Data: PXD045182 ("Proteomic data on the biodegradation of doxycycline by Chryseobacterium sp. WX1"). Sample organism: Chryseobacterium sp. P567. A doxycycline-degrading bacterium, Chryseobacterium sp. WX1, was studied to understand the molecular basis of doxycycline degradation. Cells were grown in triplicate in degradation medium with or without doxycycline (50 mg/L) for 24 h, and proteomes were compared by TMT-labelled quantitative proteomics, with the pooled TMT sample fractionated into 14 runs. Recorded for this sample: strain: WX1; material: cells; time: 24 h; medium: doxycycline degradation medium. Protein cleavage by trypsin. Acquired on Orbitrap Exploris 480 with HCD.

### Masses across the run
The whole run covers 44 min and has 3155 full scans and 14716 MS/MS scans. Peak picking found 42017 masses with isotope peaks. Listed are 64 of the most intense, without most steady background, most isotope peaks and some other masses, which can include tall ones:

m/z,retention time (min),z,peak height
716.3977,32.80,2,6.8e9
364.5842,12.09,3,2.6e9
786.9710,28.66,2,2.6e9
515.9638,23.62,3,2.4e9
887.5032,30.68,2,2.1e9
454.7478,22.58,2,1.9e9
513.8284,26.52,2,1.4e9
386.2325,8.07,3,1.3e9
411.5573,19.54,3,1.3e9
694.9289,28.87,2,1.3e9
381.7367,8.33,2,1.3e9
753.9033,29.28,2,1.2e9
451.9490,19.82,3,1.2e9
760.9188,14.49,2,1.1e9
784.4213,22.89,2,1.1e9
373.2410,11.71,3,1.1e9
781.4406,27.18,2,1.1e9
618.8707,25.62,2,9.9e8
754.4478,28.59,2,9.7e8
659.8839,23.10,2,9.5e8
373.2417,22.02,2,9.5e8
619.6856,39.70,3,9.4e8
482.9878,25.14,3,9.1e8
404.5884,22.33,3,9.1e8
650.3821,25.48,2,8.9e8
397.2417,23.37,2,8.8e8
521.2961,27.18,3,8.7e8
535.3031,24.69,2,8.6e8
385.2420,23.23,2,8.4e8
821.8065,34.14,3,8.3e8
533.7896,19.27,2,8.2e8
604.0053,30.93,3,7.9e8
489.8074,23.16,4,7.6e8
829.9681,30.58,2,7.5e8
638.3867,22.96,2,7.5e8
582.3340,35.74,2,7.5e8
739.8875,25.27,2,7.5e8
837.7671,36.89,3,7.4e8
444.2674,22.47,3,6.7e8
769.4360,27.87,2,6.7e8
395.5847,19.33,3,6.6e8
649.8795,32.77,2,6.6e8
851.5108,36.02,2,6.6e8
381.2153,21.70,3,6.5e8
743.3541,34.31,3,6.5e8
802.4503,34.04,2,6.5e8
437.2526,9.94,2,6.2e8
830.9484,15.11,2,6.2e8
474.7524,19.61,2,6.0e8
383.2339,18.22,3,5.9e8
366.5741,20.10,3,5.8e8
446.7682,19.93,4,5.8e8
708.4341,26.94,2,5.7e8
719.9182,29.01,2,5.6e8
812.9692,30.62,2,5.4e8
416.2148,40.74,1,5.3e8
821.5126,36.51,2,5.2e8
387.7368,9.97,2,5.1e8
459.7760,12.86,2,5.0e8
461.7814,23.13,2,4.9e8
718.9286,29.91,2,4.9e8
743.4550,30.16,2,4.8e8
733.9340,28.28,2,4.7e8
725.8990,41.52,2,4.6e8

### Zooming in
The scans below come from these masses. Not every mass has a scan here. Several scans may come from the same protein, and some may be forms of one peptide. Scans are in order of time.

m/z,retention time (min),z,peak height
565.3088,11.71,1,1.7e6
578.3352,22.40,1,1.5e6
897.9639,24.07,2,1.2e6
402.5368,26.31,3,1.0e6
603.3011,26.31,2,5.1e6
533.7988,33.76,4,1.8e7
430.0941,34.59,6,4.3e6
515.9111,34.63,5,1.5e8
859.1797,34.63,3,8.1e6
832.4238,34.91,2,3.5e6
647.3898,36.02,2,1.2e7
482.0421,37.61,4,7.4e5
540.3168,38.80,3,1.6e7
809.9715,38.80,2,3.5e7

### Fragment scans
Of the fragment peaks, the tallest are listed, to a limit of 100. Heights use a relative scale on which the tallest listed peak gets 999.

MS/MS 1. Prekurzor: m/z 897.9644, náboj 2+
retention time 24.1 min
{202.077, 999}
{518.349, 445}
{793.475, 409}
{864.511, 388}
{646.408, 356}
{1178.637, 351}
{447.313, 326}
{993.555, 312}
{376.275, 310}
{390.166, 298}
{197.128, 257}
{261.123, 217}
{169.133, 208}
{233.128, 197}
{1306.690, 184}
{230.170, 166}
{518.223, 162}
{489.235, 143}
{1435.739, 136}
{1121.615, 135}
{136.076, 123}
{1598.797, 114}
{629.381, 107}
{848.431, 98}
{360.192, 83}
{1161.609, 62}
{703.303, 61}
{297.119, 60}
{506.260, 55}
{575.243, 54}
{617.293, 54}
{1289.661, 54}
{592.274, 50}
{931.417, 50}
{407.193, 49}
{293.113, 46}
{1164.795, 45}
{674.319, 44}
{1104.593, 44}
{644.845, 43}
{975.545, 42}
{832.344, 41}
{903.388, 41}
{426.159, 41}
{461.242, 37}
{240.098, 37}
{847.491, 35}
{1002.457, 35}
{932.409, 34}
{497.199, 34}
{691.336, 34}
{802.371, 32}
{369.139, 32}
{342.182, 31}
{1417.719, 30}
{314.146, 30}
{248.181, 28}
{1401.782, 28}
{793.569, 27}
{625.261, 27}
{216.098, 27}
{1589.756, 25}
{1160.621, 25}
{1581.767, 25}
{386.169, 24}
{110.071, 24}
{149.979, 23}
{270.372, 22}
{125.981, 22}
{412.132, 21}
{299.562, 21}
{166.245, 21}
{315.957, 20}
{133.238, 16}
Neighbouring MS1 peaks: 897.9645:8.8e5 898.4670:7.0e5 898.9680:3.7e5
Candidate: VPYEQGQEAFQAAK[TMT6plex]
Assignment confidence: 99%
From: a variant or close relative of S9 family peptidase (EU348_10170, A0A411DME2, Chryseobacterium indologenes)
Annotated peaks: 136.076 -> imm(Y), 169.133 -> a2, 197.128 -> b2, 230.170 -> intact tag, 233.128 -> int. PY-CO, 261.123 -> int. PY, 293.113 -> int. YE, 314.146 -> int. QGQ, 342.182 -> b3-H2O, 360.192 -> b3, 376.275 -> y1, 386.169 -> int. GQEA, 390.166 -> int. PYE, 447.313 -> y2, 461.242 -> a4, 489.235 -> b4, 518.223 -> int. PYEQ, 518.349 -> y3, 575.243 -> int. PYEQG, 617.293 -> b5, 629.381 -> y4-NH3, 644.845 -> y10-H2O++, 646.408 -> y4, 674.319 -> b6, 703.303 -> int. PYEQGQ, 793.475 -> y5, 802.371 -> b7, 847.491 -> y6-NH3, 848.431 -> y13++, 864.511 -> y6, 931.417 -> b8, 975.545 -> y7-H2O, 993.555 -> y7, 1002.457 -> b9, 1104.593 -> y8-NH3, 1121.615 -> y8, 1160.621 -> y9-H2O, 1161.609 -> y9-NH3, 1178.637 -> y9, 1289.661 -> y10-NH3, 1306.690 -> y10, 1417.719 -> y11-H2O, 1435.739 -> y11, 1581.767 -> y12-NH3, 1598.797 -> y12

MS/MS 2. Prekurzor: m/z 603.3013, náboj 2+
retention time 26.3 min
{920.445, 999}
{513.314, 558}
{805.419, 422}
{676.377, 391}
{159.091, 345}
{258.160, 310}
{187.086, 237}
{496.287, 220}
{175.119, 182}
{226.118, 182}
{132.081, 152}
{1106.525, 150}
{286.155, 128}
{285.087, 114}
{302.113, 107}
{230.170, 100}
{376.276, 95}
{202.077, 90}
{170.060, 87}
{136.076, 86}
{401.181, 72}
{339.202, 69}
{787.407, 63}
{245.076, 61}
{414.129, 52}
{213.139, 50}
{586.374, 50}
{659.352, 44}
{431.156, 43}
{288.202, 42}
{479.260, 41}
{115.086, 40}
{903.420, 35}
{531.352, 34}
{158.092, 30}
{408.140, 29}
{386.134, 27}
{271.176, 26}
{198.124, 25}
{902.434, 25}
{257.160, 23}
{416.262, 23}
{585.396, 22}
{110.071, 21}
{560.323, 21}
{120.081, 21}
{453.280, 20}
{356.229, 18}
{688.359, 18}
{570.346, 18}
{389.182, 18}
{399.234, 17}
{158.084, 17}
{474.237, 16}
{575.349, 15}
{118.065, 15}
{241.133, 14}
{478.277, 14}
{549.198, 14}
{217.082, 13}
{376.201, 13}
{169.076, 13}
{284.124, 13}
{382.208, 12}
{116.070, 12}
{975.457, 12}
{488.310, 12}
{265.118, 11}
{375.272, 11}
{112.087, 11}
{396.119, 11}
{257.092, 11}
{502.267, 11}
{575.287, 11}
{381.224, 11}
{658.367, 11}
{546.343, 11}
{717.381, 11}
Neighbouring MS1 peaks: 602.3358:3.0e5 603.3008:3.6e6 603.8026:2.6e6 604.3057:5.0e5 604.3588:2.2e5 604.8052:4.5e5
Candidate: VWDEYPQLR
Assignment confidence: 99%
From: PA2169 family four-helix-bundle protein (EU348_09860, A0A411DMF9, Chryseobacterium indologenes)
Annotated peaks: 112.087 -> imm(R-NH3), 136.076 -> imm(Y), 158.092 -> y1-NH3, 159.091 -> imm(W), 175.119 -> y1, 198.124 -> int. PQ-CO, 217.082 -> int. DE-CO, 226.118 -> int. PQ, 245.076 -> int. DE, 257.160 -> y4++, 258.160 -> a2, 271.176 -> y2-NH3, 286.155 -> b2, 288.202 -> y2, 302.113 -> int. WD, 339.202 -> int. PQL, 389.182 -> int. YPQ, 399.234 -> y3-NH3, 401.181 -> b3, 408.140 -> int. DEY, 416.262 -> y3, 431.156 -> int. WDE, 496.287 -> y4-NH3, 502.267 -> int. YPQL, 513.314 -> y4, 659.352 -> y5-NH3, 676.377 -> y5, 787.407 -> y6-H2O, 805.419 -> y6, 902.434 -> y7-H2O, 903.420 -> y7-NH3, 920.445 -> y7, 1106.525 -> y8

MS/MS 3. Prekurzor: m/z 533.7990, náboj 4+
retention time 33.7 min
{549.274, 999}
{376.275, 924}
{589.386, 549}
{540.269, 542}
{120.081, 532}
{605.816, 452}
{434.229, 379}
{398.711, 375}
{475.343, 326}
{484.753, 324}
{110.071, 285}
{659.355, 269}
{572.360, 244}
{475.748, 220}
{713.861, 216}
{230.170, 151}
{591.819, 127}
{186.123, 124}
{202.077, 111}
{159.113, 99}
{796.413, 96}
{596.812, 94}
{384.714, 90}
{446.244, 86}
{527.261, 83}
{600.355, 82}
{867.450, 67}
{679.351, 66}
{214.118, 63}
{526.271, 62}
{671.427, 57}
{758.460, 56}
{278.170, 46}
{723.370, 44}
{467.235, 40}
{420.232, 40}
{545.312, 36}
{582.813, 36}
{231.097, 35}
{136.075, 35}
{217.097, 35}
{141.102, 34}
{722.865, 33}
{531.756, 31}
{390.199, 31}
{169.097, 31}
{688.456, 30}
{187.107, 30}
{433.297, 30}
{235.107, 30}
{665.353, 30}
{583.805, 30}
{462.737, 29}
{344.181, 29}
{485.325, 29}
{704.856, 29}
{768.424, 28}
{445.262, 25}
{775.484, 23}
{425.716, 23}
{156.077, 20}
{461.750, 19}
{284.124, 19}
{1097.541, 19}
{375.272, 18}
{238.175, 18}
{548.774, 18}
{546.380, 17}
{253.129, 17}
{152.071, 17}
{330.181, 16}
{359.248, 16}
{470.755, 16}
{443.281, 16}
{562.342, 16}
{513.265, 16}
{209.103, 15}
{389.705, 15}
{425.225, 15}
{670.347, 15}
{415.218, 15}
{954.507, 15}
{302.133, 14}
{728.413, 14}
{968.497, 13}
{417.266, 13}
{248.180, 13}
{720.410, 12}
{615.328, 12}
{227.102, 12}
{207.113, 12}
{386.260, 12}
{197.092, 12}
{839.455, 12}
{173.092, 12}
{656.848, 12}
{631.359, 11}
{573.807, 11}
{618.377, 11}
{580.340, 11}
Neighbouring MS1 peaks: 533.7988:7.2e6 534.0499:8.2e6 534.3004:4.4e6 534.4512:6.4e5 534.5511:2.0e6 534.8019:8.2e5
Candidate: [TMT6plex]-TDVNHATELFSVNVK[TMT6plex]
Assignment confidence: 99%
From: S9 family peptidase (EU348_10170, A0A411DME2, Chryseobacterium indologenes)
Annotated peaks: 110.071 -> imm(H), 120.081 -> imm(F), 159.113 -> int. SV-CO, 169.097 -> int. SV-H2O, 173.092 -> int. AT, 186.123 -> int. VN-CO, 187.107 -> int. SV, 207.113 -> int. FS-CO, 209.103 -> int. HA, 214.118 -> int. VN, 217.097 -> int. FS-H2O, 230.170 -> intact tag, 231.097 -> int. TE, 235.107 -> int. FS, 238.175 -> y2++, 284.124 -> int. ATE-H2O, 302.133 -> int. ATE, 344.181 -> int. TEL, 359.248 -> y1-NH3, 376.275 -> y1, 389.705 -> b5-H2O++, 390.199 -> b5-NH3++, 398.711 -> b5++, 415.218 -> int. ATEL, 425.225 -> b6-H2O++, 425.716 -> b6-NH3++, 434.229 -> b6++, 446.244 -> b2, 475.343 -> y2, 475.748 -> b7-H2O++, 484.753 -> b7++, 540.269 -> b8-H2O++, 545.312 -> b3, 549.274 -> b8++, 572.360 -> y3-NH3, 589.386 -> y3, 596.812 -> b9-H2O++, 605.816 -> b9++, 631.359 -> a4, 659.355 -> b4, 670.347 -> b10-H2O++, 671.427 -> y4-NH3, 679.351 -> b10++, 688.456 -> y4, 713.861 -> b11-H2O++, 722.865 -> b11++, 723.370 -> b11++ M+1, 728.413 -> y11-H2O++, 758.460 -> y5-NH3, 768.424 -> a5, 775.484 -> y5, 796.413 -> b5, 839.455 -> a6, 867.450 -> b6, 968.497 -> b7, 1097.541 -> b8

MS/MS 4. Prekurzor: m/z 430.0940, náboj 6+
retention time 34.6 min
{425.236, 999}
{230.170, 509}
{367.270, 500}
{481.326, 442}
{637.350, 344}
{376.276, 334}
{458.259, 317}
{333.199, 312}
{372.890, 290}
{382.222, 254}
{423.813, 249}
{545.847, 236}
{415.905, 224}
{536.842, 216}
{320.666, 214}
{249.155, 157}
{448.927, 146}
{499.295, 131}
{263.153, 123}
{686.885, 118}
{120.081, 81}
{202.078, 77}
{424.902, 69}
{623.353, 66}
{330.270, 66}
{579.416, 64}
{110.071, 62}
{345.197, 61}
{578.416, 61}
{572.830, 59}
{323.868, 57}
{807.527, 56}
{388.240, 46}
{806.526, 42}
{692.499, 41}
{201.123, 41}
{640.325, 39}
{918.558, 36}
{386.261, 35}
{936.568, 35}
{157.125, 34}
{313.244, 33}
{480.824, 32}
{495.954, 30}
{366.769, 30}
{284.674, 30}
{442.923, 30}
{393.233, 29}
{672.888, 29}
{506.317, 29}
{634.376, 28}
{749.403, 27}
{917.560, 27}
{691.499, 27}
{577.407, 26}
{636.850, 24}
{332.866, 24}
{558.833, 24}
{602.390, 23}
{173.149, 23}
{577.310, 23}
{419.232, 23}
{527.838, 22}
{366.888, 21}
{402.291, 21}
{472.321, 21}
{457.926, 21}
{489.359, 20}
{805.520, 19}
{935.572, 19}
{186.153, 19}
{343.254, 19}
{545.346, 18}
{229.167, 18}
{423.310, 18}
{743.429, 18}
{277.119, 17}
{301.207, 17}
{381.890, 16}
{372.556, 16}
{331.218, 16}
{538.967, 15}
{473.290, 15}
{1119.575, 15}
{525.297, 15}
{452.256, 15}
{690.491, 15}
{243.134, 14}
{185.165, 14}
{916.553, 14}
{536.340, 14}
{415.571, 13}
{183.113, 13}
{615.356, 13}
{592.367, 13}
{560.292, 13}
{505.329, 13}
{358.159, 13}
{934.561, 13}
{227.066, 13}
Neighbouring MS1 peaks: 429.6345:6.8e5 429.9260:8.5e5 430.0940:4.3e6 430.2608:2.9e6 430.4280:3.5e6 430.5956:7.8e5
Candidate: [TMT6plex]-ASHDK[TMT6plex]FEVLEDLK[TMT6plex]K[TMT6plex]
Assignment confidence: 99%
From: PA2169 family four-helix-bundle protein (EU348_09860, A0A411DMF9, Chryseobacterium indologenes)
Annotated peaks: 110.071 -> imm(H), 120.081 -> imm(F), 230.170 -> intact tag, 243.134 -> int. LE, 263.153 -> b3++, 277.119 -> int. FE, 301.207 -> b1, 320.666 -> b4++, 333.199 -> b5+++, 358.159 -> int. LED, 367.270 -> y2++, 376.276 -> y1, 382.222 -> b6+++, 388.240 -> b2, 423.813 -> y3++, 425.236 -> b7+++, 458.259 -> b8+++, 472.321 -> y4-H2O++, 473.290 -> int. DK[TMT6plex], 481.326 -> y4++, 495.954 -> b9+++, 499.295 -> b5++, 525.297 -> b3, 536.842 -> y5-H2O++, 538.967 -> b10+++, 545.847 -> y5++, 572.830 -> b6++, 577.310 -> b11+++, 602.390 -> y6++, 634.376 -> int. K[TMT6plex]FE, 637.350 -> b7++, 640.325 -> b4, 686.885 -> b8++, 743.429 -> b9++, 749.403 -> int. DK[TMT6plex]FE

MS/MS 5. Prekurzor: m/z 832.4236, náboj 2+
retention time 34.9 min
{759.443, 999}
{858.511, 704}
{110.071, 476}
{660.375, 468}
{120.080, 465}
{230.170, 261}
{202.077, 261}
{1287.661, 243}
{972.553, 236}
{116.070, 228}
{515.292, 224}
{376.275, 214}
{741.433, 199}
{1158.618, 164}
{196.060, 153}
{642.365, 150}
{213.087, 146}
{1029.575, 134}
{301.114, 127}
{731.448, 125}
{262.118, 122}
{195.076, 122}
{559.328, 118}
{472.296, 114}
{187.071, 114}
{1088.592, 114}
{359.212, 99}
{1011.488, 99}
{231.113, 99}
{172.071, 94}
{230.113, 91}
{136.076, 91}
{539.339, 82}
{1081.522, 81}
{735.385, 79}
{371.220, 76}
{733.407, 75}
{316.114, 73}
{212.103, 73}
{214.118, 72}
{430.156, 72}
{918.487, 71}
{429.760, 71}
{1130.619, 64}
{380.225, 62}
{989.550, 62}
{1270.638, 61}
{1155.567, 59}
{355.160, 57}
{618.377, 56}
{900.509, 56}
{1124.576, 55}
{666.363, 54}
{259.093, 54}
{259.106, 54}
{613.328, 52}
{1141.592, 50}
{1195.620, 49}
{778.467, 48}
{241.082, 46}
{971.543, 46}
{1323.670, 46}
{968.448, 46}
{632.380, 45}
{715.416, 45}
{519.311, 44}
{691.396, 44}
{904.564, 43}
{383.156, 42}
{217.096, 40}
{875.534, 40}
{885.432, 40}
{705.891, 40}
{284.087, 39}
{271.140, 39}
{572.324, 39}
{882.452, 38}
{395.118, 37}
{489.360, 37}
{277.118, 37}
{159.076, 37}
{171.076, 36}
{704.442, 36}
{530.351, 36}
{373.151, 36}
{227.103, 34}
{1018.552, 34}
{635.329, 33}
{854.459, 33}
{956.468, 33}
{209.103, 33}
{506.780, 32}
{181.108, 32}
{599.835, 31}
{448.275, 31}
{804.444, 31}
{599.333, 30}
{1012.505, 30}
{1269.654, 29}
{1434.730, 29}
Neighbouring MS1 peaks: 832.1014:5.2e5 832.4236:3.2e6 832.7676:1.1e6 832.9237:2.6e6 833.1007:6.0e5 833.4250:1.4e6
Candidate: [TMT6plex]-ELSTVVNGEEFNP
Assignment confidence: 99%
From: PorV/PorQ family protein (EU348_13860, A0A411DPD2, Chryseobacterium indologenes)
Annotated peaks: 116.070 -> y1, 120.080 -> imm(F), 159.076 -> int. GE-CO, 172.071 -> int. NG, 187.071 -> int. GE, 212.103 -> y2-H2O, 213.087 -> y2-NH3, 214.118 -> int. VN, 230.113 -> y2, 230.170 -> intact tag, 241.082 -> int. EE-H2O, 259.093 -> int. EE, 259.106 -> int. EF-H2O, 262.118 -> int. FN, 271.140 -> int. VNG, 277.118 -> int. EF, 301.114 -> int. NGE, 316.114 -> int. GEE, 359.212 -> b1, 430.156 -> int. NGEE, 472.296 -> b2, 559.328 -> b3, 632.380 -> a4, 642.365 -> b4-H2O, 660.375 -> b4, 731.448 -> a5, 741.433 -> b5-H2O, 759.443 -> b5, 858.511 -> b6, 972.553 -> b7, 1029.575 -> b8, 1130.619 -> a9, 1141.592 -> b9-NH3, 1158.618 -> b9, 1269.654 -> b10-H2O, 1270.638 -> b10-NH3, 1287.661 -> b10, 1434.730 -> b11

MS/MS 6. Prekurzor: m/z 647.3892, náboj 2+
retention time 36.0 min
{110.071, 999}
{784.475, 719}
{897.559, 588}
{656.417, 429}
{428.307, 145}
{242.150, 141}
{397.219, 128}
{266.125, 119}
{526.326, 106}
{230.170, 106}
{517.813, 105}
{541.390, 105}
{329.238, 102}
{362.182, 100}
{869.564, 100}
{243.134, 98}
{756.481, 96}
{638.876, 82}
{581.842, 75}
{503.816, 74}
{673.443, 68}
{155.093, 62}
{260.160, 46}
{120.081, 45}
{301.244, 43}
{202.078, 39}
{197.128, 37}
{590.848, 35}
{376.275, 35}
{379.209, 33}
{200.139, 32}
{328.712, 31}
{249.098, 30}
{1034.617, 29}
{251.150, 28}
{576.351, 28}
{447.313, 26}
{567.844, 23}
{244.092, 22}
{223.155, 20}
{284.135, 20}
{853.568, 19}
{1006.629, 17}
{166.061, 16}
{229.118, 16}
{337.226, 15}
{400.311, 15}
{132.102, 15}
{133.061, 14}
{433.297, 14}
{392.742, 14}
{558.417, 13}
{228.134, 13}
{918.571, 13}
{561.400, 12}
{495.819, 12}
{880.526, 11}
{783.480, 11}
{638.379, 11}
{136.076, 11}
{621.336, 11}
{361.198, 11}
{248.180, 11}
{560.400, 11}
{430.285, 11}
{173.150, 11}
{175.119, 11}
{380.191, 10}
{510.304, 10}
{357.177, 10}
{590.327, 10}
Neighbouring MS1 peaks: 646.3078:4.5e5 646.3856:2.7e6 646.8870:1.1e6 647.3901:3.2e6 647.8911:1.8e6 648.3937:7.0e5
Candidate: [TMT6plex]-VVLDQLHQL
Assignment confidence: 99%
From: PA2169 family four-helix-bundle protein (EU348_09860, A0A411DMF9, Chryseobacterium indologenes)
Annotated peaks: 110.071 -> imm(H), 132.102 -> y1, 223.155 -> int. LH-CO, 229.118 -> int. LD, 230.170 -> intact tag, 242.150 -> y2-H2O, 243.134 -> y2-NH3, 244.092 -> int. DQ, 251.150 -> int. LH, 260.160 -> y2, 266.125 -> int. HQ, 301.244 -> a1, 329.238 -> b1, 357.177 -> int. LDQ, 379.209 -> y3-H2O, 380.191 -> y3-NH3, 397.219 -> y3, 400.311 -> a2, 428.307 -> b2, 510.304 -> y4, 517.813 -> b7++, 541.390 -> b3, 581.842 -> b8++, 621.336 -> y5-NH3, 638.379 -> p-H2O++, 638.876 -> p-NH3++, 656.417 -> b4, 756.481 -> a5, 784.475 -> b5, 869.564 -> a6, 880.526 -> b6-NH3, 897.559 -> b6, 1006.629 -> a7, 1034.617 -> b7

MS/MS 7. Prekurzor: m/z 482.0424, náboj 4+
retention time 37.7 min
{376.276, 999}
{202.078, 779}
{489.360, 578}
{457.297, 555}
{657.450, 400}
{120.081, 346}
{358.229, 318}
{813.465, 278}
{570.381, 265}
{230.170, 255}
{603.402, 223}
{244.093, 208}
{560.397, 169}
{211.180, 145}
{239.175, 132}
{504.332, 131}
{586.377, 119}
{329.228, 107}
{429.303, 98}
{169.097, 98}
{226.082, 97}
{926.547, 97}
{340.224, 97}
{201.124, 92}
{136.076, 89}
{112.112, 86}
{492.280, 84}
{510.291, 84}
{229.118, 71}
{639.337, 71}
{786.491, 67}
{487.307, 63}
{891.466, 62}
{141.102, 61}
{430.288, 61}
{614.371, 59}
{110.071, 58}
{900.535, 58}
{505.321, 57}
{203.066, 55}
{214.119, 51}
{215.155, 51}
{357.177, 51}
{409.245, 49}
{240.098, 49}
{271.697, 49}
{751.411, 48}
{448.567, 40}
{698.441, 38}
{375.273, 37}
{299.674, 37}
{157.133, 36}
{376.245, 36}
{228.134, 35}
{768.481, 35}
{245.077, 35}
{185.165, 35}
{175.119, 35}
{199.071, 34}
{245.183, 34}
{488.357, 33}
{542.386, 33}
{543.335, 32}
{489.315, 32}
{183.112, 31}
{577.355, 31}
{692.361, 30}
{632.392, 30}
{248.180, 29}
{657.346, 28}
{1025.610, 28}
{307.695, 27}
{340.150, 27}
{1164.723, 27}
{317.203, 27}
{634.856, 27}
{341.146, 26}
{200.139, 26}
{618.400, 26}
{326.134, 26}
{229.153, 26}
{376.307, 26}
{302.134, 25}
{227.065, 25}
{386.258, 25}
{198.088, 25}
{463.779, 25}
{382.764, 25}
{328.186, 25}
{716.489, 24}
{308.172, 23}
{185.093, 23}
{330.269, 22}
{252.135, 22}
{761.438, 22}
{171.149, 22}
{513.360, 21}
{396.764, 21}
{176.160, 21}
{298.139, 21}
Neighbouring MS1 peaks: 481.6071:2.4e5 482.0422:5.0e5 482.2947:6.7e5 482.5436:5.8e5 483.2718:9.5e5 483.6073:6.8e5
Candidate: [TMT6plex]-QVIQDLVNEPALK[TMT6plex]
Assignment confidence: 99%
From: Endonuclease (EU348_17625, A0A411DRA8, Chryseobacterium indologenes)
Annotated peaks: 141.102 -> int. PA-CO, 169.097 -> int. PA, 201.124 -> int. DL-CO, 214.119 -> int. VN, 229.118 -> int. DL, 230.170 -> intact tag, 244.093 -> int. QD, 245.183 -> y2++, 298.139 -> int. EPA, 328.186 -> int. DLV, 329.228 -> y4++, 341.146 -> int. NEP, 357.177 -> int. IQD, 358.229 -> b1, 376.276 -> y1, 429.303 -> a2, 457.297 -> b2, 489.360 -> y2, 542.386 -> a3, 560.397 -> y3, 570.381 -> b3, 657.450 -> y4, 698.441 -> b4, 768.481 -> y5-H2O, 786.491 -> y5, 813.465 -> b5, 900.535 -> y6, 926.547 -> b6, 1025.610 -> b7

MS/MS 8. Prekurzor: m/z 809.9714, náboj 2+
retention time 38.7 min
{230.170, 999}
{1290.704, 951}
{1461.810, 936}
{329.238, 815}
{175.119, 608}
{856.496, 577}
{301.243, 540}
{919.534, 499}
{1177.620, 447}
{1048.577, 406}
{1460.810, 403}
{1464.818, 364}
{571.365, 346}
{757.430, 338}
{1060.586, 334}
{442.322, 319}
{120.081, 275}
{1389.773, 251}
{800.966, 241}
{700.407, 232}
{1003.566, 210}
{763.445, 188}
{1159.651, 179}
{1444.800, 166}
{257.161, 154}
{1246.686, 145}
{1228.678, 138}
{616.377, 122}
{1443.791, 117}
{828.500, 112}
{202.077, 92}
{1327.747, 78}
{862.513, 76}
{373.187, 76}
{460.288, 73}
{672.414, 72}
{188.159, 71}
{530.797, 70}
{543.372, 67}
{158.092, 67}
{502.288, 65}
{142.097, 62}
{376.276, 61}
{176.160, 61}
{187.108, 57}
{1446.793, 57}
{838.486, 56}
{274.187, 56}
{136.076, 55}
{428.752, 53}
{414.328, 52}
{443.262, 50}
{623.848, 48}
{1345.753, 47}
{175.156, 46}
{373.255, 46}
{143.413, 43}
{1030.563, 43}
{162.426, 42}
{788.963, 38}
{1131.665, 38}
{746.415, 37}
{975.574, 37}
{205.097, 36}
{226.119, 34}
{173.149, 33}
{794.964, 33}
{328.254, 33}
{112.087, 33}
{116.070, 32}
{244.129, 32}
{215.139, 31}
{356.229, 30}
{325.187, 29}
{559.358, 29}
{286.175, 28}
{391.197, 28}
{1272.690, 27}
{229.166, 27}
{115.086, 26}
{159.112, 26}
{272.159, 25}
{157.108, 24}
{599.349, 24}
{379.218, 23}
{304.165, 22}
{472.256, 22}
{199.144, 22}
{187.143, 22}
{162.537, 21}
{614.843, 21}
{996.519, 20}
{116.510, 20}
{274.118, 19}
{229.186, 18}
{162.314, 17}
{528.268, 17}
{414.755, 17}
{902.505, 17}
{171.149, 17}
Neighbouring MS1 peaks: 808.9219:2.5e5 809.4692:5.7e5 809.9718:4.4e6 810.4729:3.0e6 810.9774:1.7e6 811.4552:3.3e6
Candidate: [TMT6plex]-VLEEGVFGVSVVR
Assignment confidence: 99%
From: PorV/PorQ family protein (EU348_13860, A0A411DPD2, Chryseobacterium indologenes)
Annotated peaks: 112.087 -> imm(R-NH3), 120.081 -> imm(F), 157.108 -> y1-H2O, 158.092 -> y1-NH3, 159.112 -> int. VS-CO, 171.149 -> int. VV-CO, 175.119 -> y1, 187.108 -> int. VS, 199.144 -> int. VV, 205.097 -> int. FG, 226.119 -> int. GVS-H2O, 230.170 -> intact tag, 244.129 -> int. GVS, 257.161 -> y2-NH3, 274.187 -> y2, 286.175 -> int. VSV, 301.243 -> a1, 304.165 -> int. GVF, 329.238 -> b1, 356.229 -> y3-NH3, 373.255 -> y3, 391.197 -> int. FGVS, 414.328 -> a2, 442.322 -> b2, 443.262 -> y4-NH3, 460.288 -> y4, 543.372 -> a3, 559.358 -> y5, 571.365 -> b3, 599.349 -> y6-NH3, 616.377 -> y6, 672.414 -> a4, 700.407 -> b4, 746.415 -> y7-NH3, 757.430 -> b5, 763.445 -> y7, 800.966 -> p-H2O++, 828.500 -> a6, 838.486 -> b6-H2O, 856.496 -> b6, 862.513 -> y8, 902.505 -> y9-NH3, 919.534 -> y9, 975.574 -> a7, 1003.566 -> b7, 1030.563 -> y10-H2O, 1048.577 -> y10, 1060.586 -> b8, 1131.665 -> a9, 1159.651 -> b9, 1177.620 -> y11, 1228.678 -> b10-H2O, 1246.686 -> b10, 1272.690 -> y12-H2O, 1290.704 -> y12, 1327.747 -> b11-H2O, 1345.753 -> b11

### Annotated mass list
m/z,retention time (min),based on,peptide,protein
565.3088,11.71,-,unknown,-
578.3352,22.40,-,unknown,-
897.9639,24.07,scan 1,VPYEQGQEAFQAAK[TMT6plex],a variant or close relative of S9 family peptidase (A0A411DME2)
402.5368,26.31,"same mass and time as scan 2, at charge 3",VWDEYPQLR,PA2169 family four-helix-bundle protein (A0A411DMF9)
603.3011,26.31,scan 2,VWDEYPQLR,PA2169 family four-helix-bundle protein (A0A411DMF9)
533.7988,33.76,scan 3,[TMT6plex]-TDVNHATELFSVNVK[TMT6plex],S9 family peptidase (A0A411DME2)
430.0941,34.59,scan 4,[TMT6plex]-ASHDK[TMT6plex]FEVLEDLK[TMT6plex]K[TMT6plex],PA2169 family four-helix-bundle protein (A0A411DMF9)
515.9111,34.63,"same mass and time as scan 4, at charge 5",[TMT6plex]-ASHDK[TMT6plex]FEVLEDLK[TMT6plex]K[TMT6plex],PA2169 family four-helix-bundle protein (A0A411DMF9)
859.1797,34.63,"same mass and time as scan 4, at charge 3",[TMT6plex]-ASHDK[TMT6plex]FEVLEDLK[TMT6plex]K[TMT6plex],PA2169 family four-helix-bundle protein (A0A411DMF9)
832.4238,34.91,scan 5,[TMT6plex]-ELSTVVNGEEFNP,PorV/PorQ family protein (A0A411DPD2)
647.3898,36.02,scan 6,[TMT6plex]-VVLDQLHQL,PA2169 family four-helix-bundle protein (A0A411DMF9)
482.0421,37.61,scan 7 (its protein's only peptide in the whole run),[TMT6plex]-QVIQDLVNEPALK[TMT6plex],Endonuclease (A0A411DRA8) (rests on one peptide)
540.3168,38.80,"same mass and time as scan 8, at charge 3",[TMT6plex]-VLEEGVFGVSVVR,PorV/PorQ family protein (A0A411DPD2)
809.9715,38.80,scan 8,[TMT6plex]-VLEEGVFGVSVVR,PorV/PorQ family protein (A0A411DPD2)

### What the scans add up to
- Scans 1 and 3: 2 peptides of S9 family peptidase (EU348_10170, A0A411DME2, Chryseobacterium indologenes) or of its close relatives.
- Scans 2, 4 and 6: 3 peptides of PA2169 family four-helix-bundle protein (EU348_09860, A0A411DMF9, Chryseobacterium indologenes). These scans cover residues 31-39, 127-135 and 137-150 of its 150 residues.
- Scans 5 and 8: 2 peptides of PorV/PorQ family protein (EU348_13860, A0A411DPD2, Chryseobacterium indologenes). These scans cover residues 93-105 and 211-223 of its 360 residues.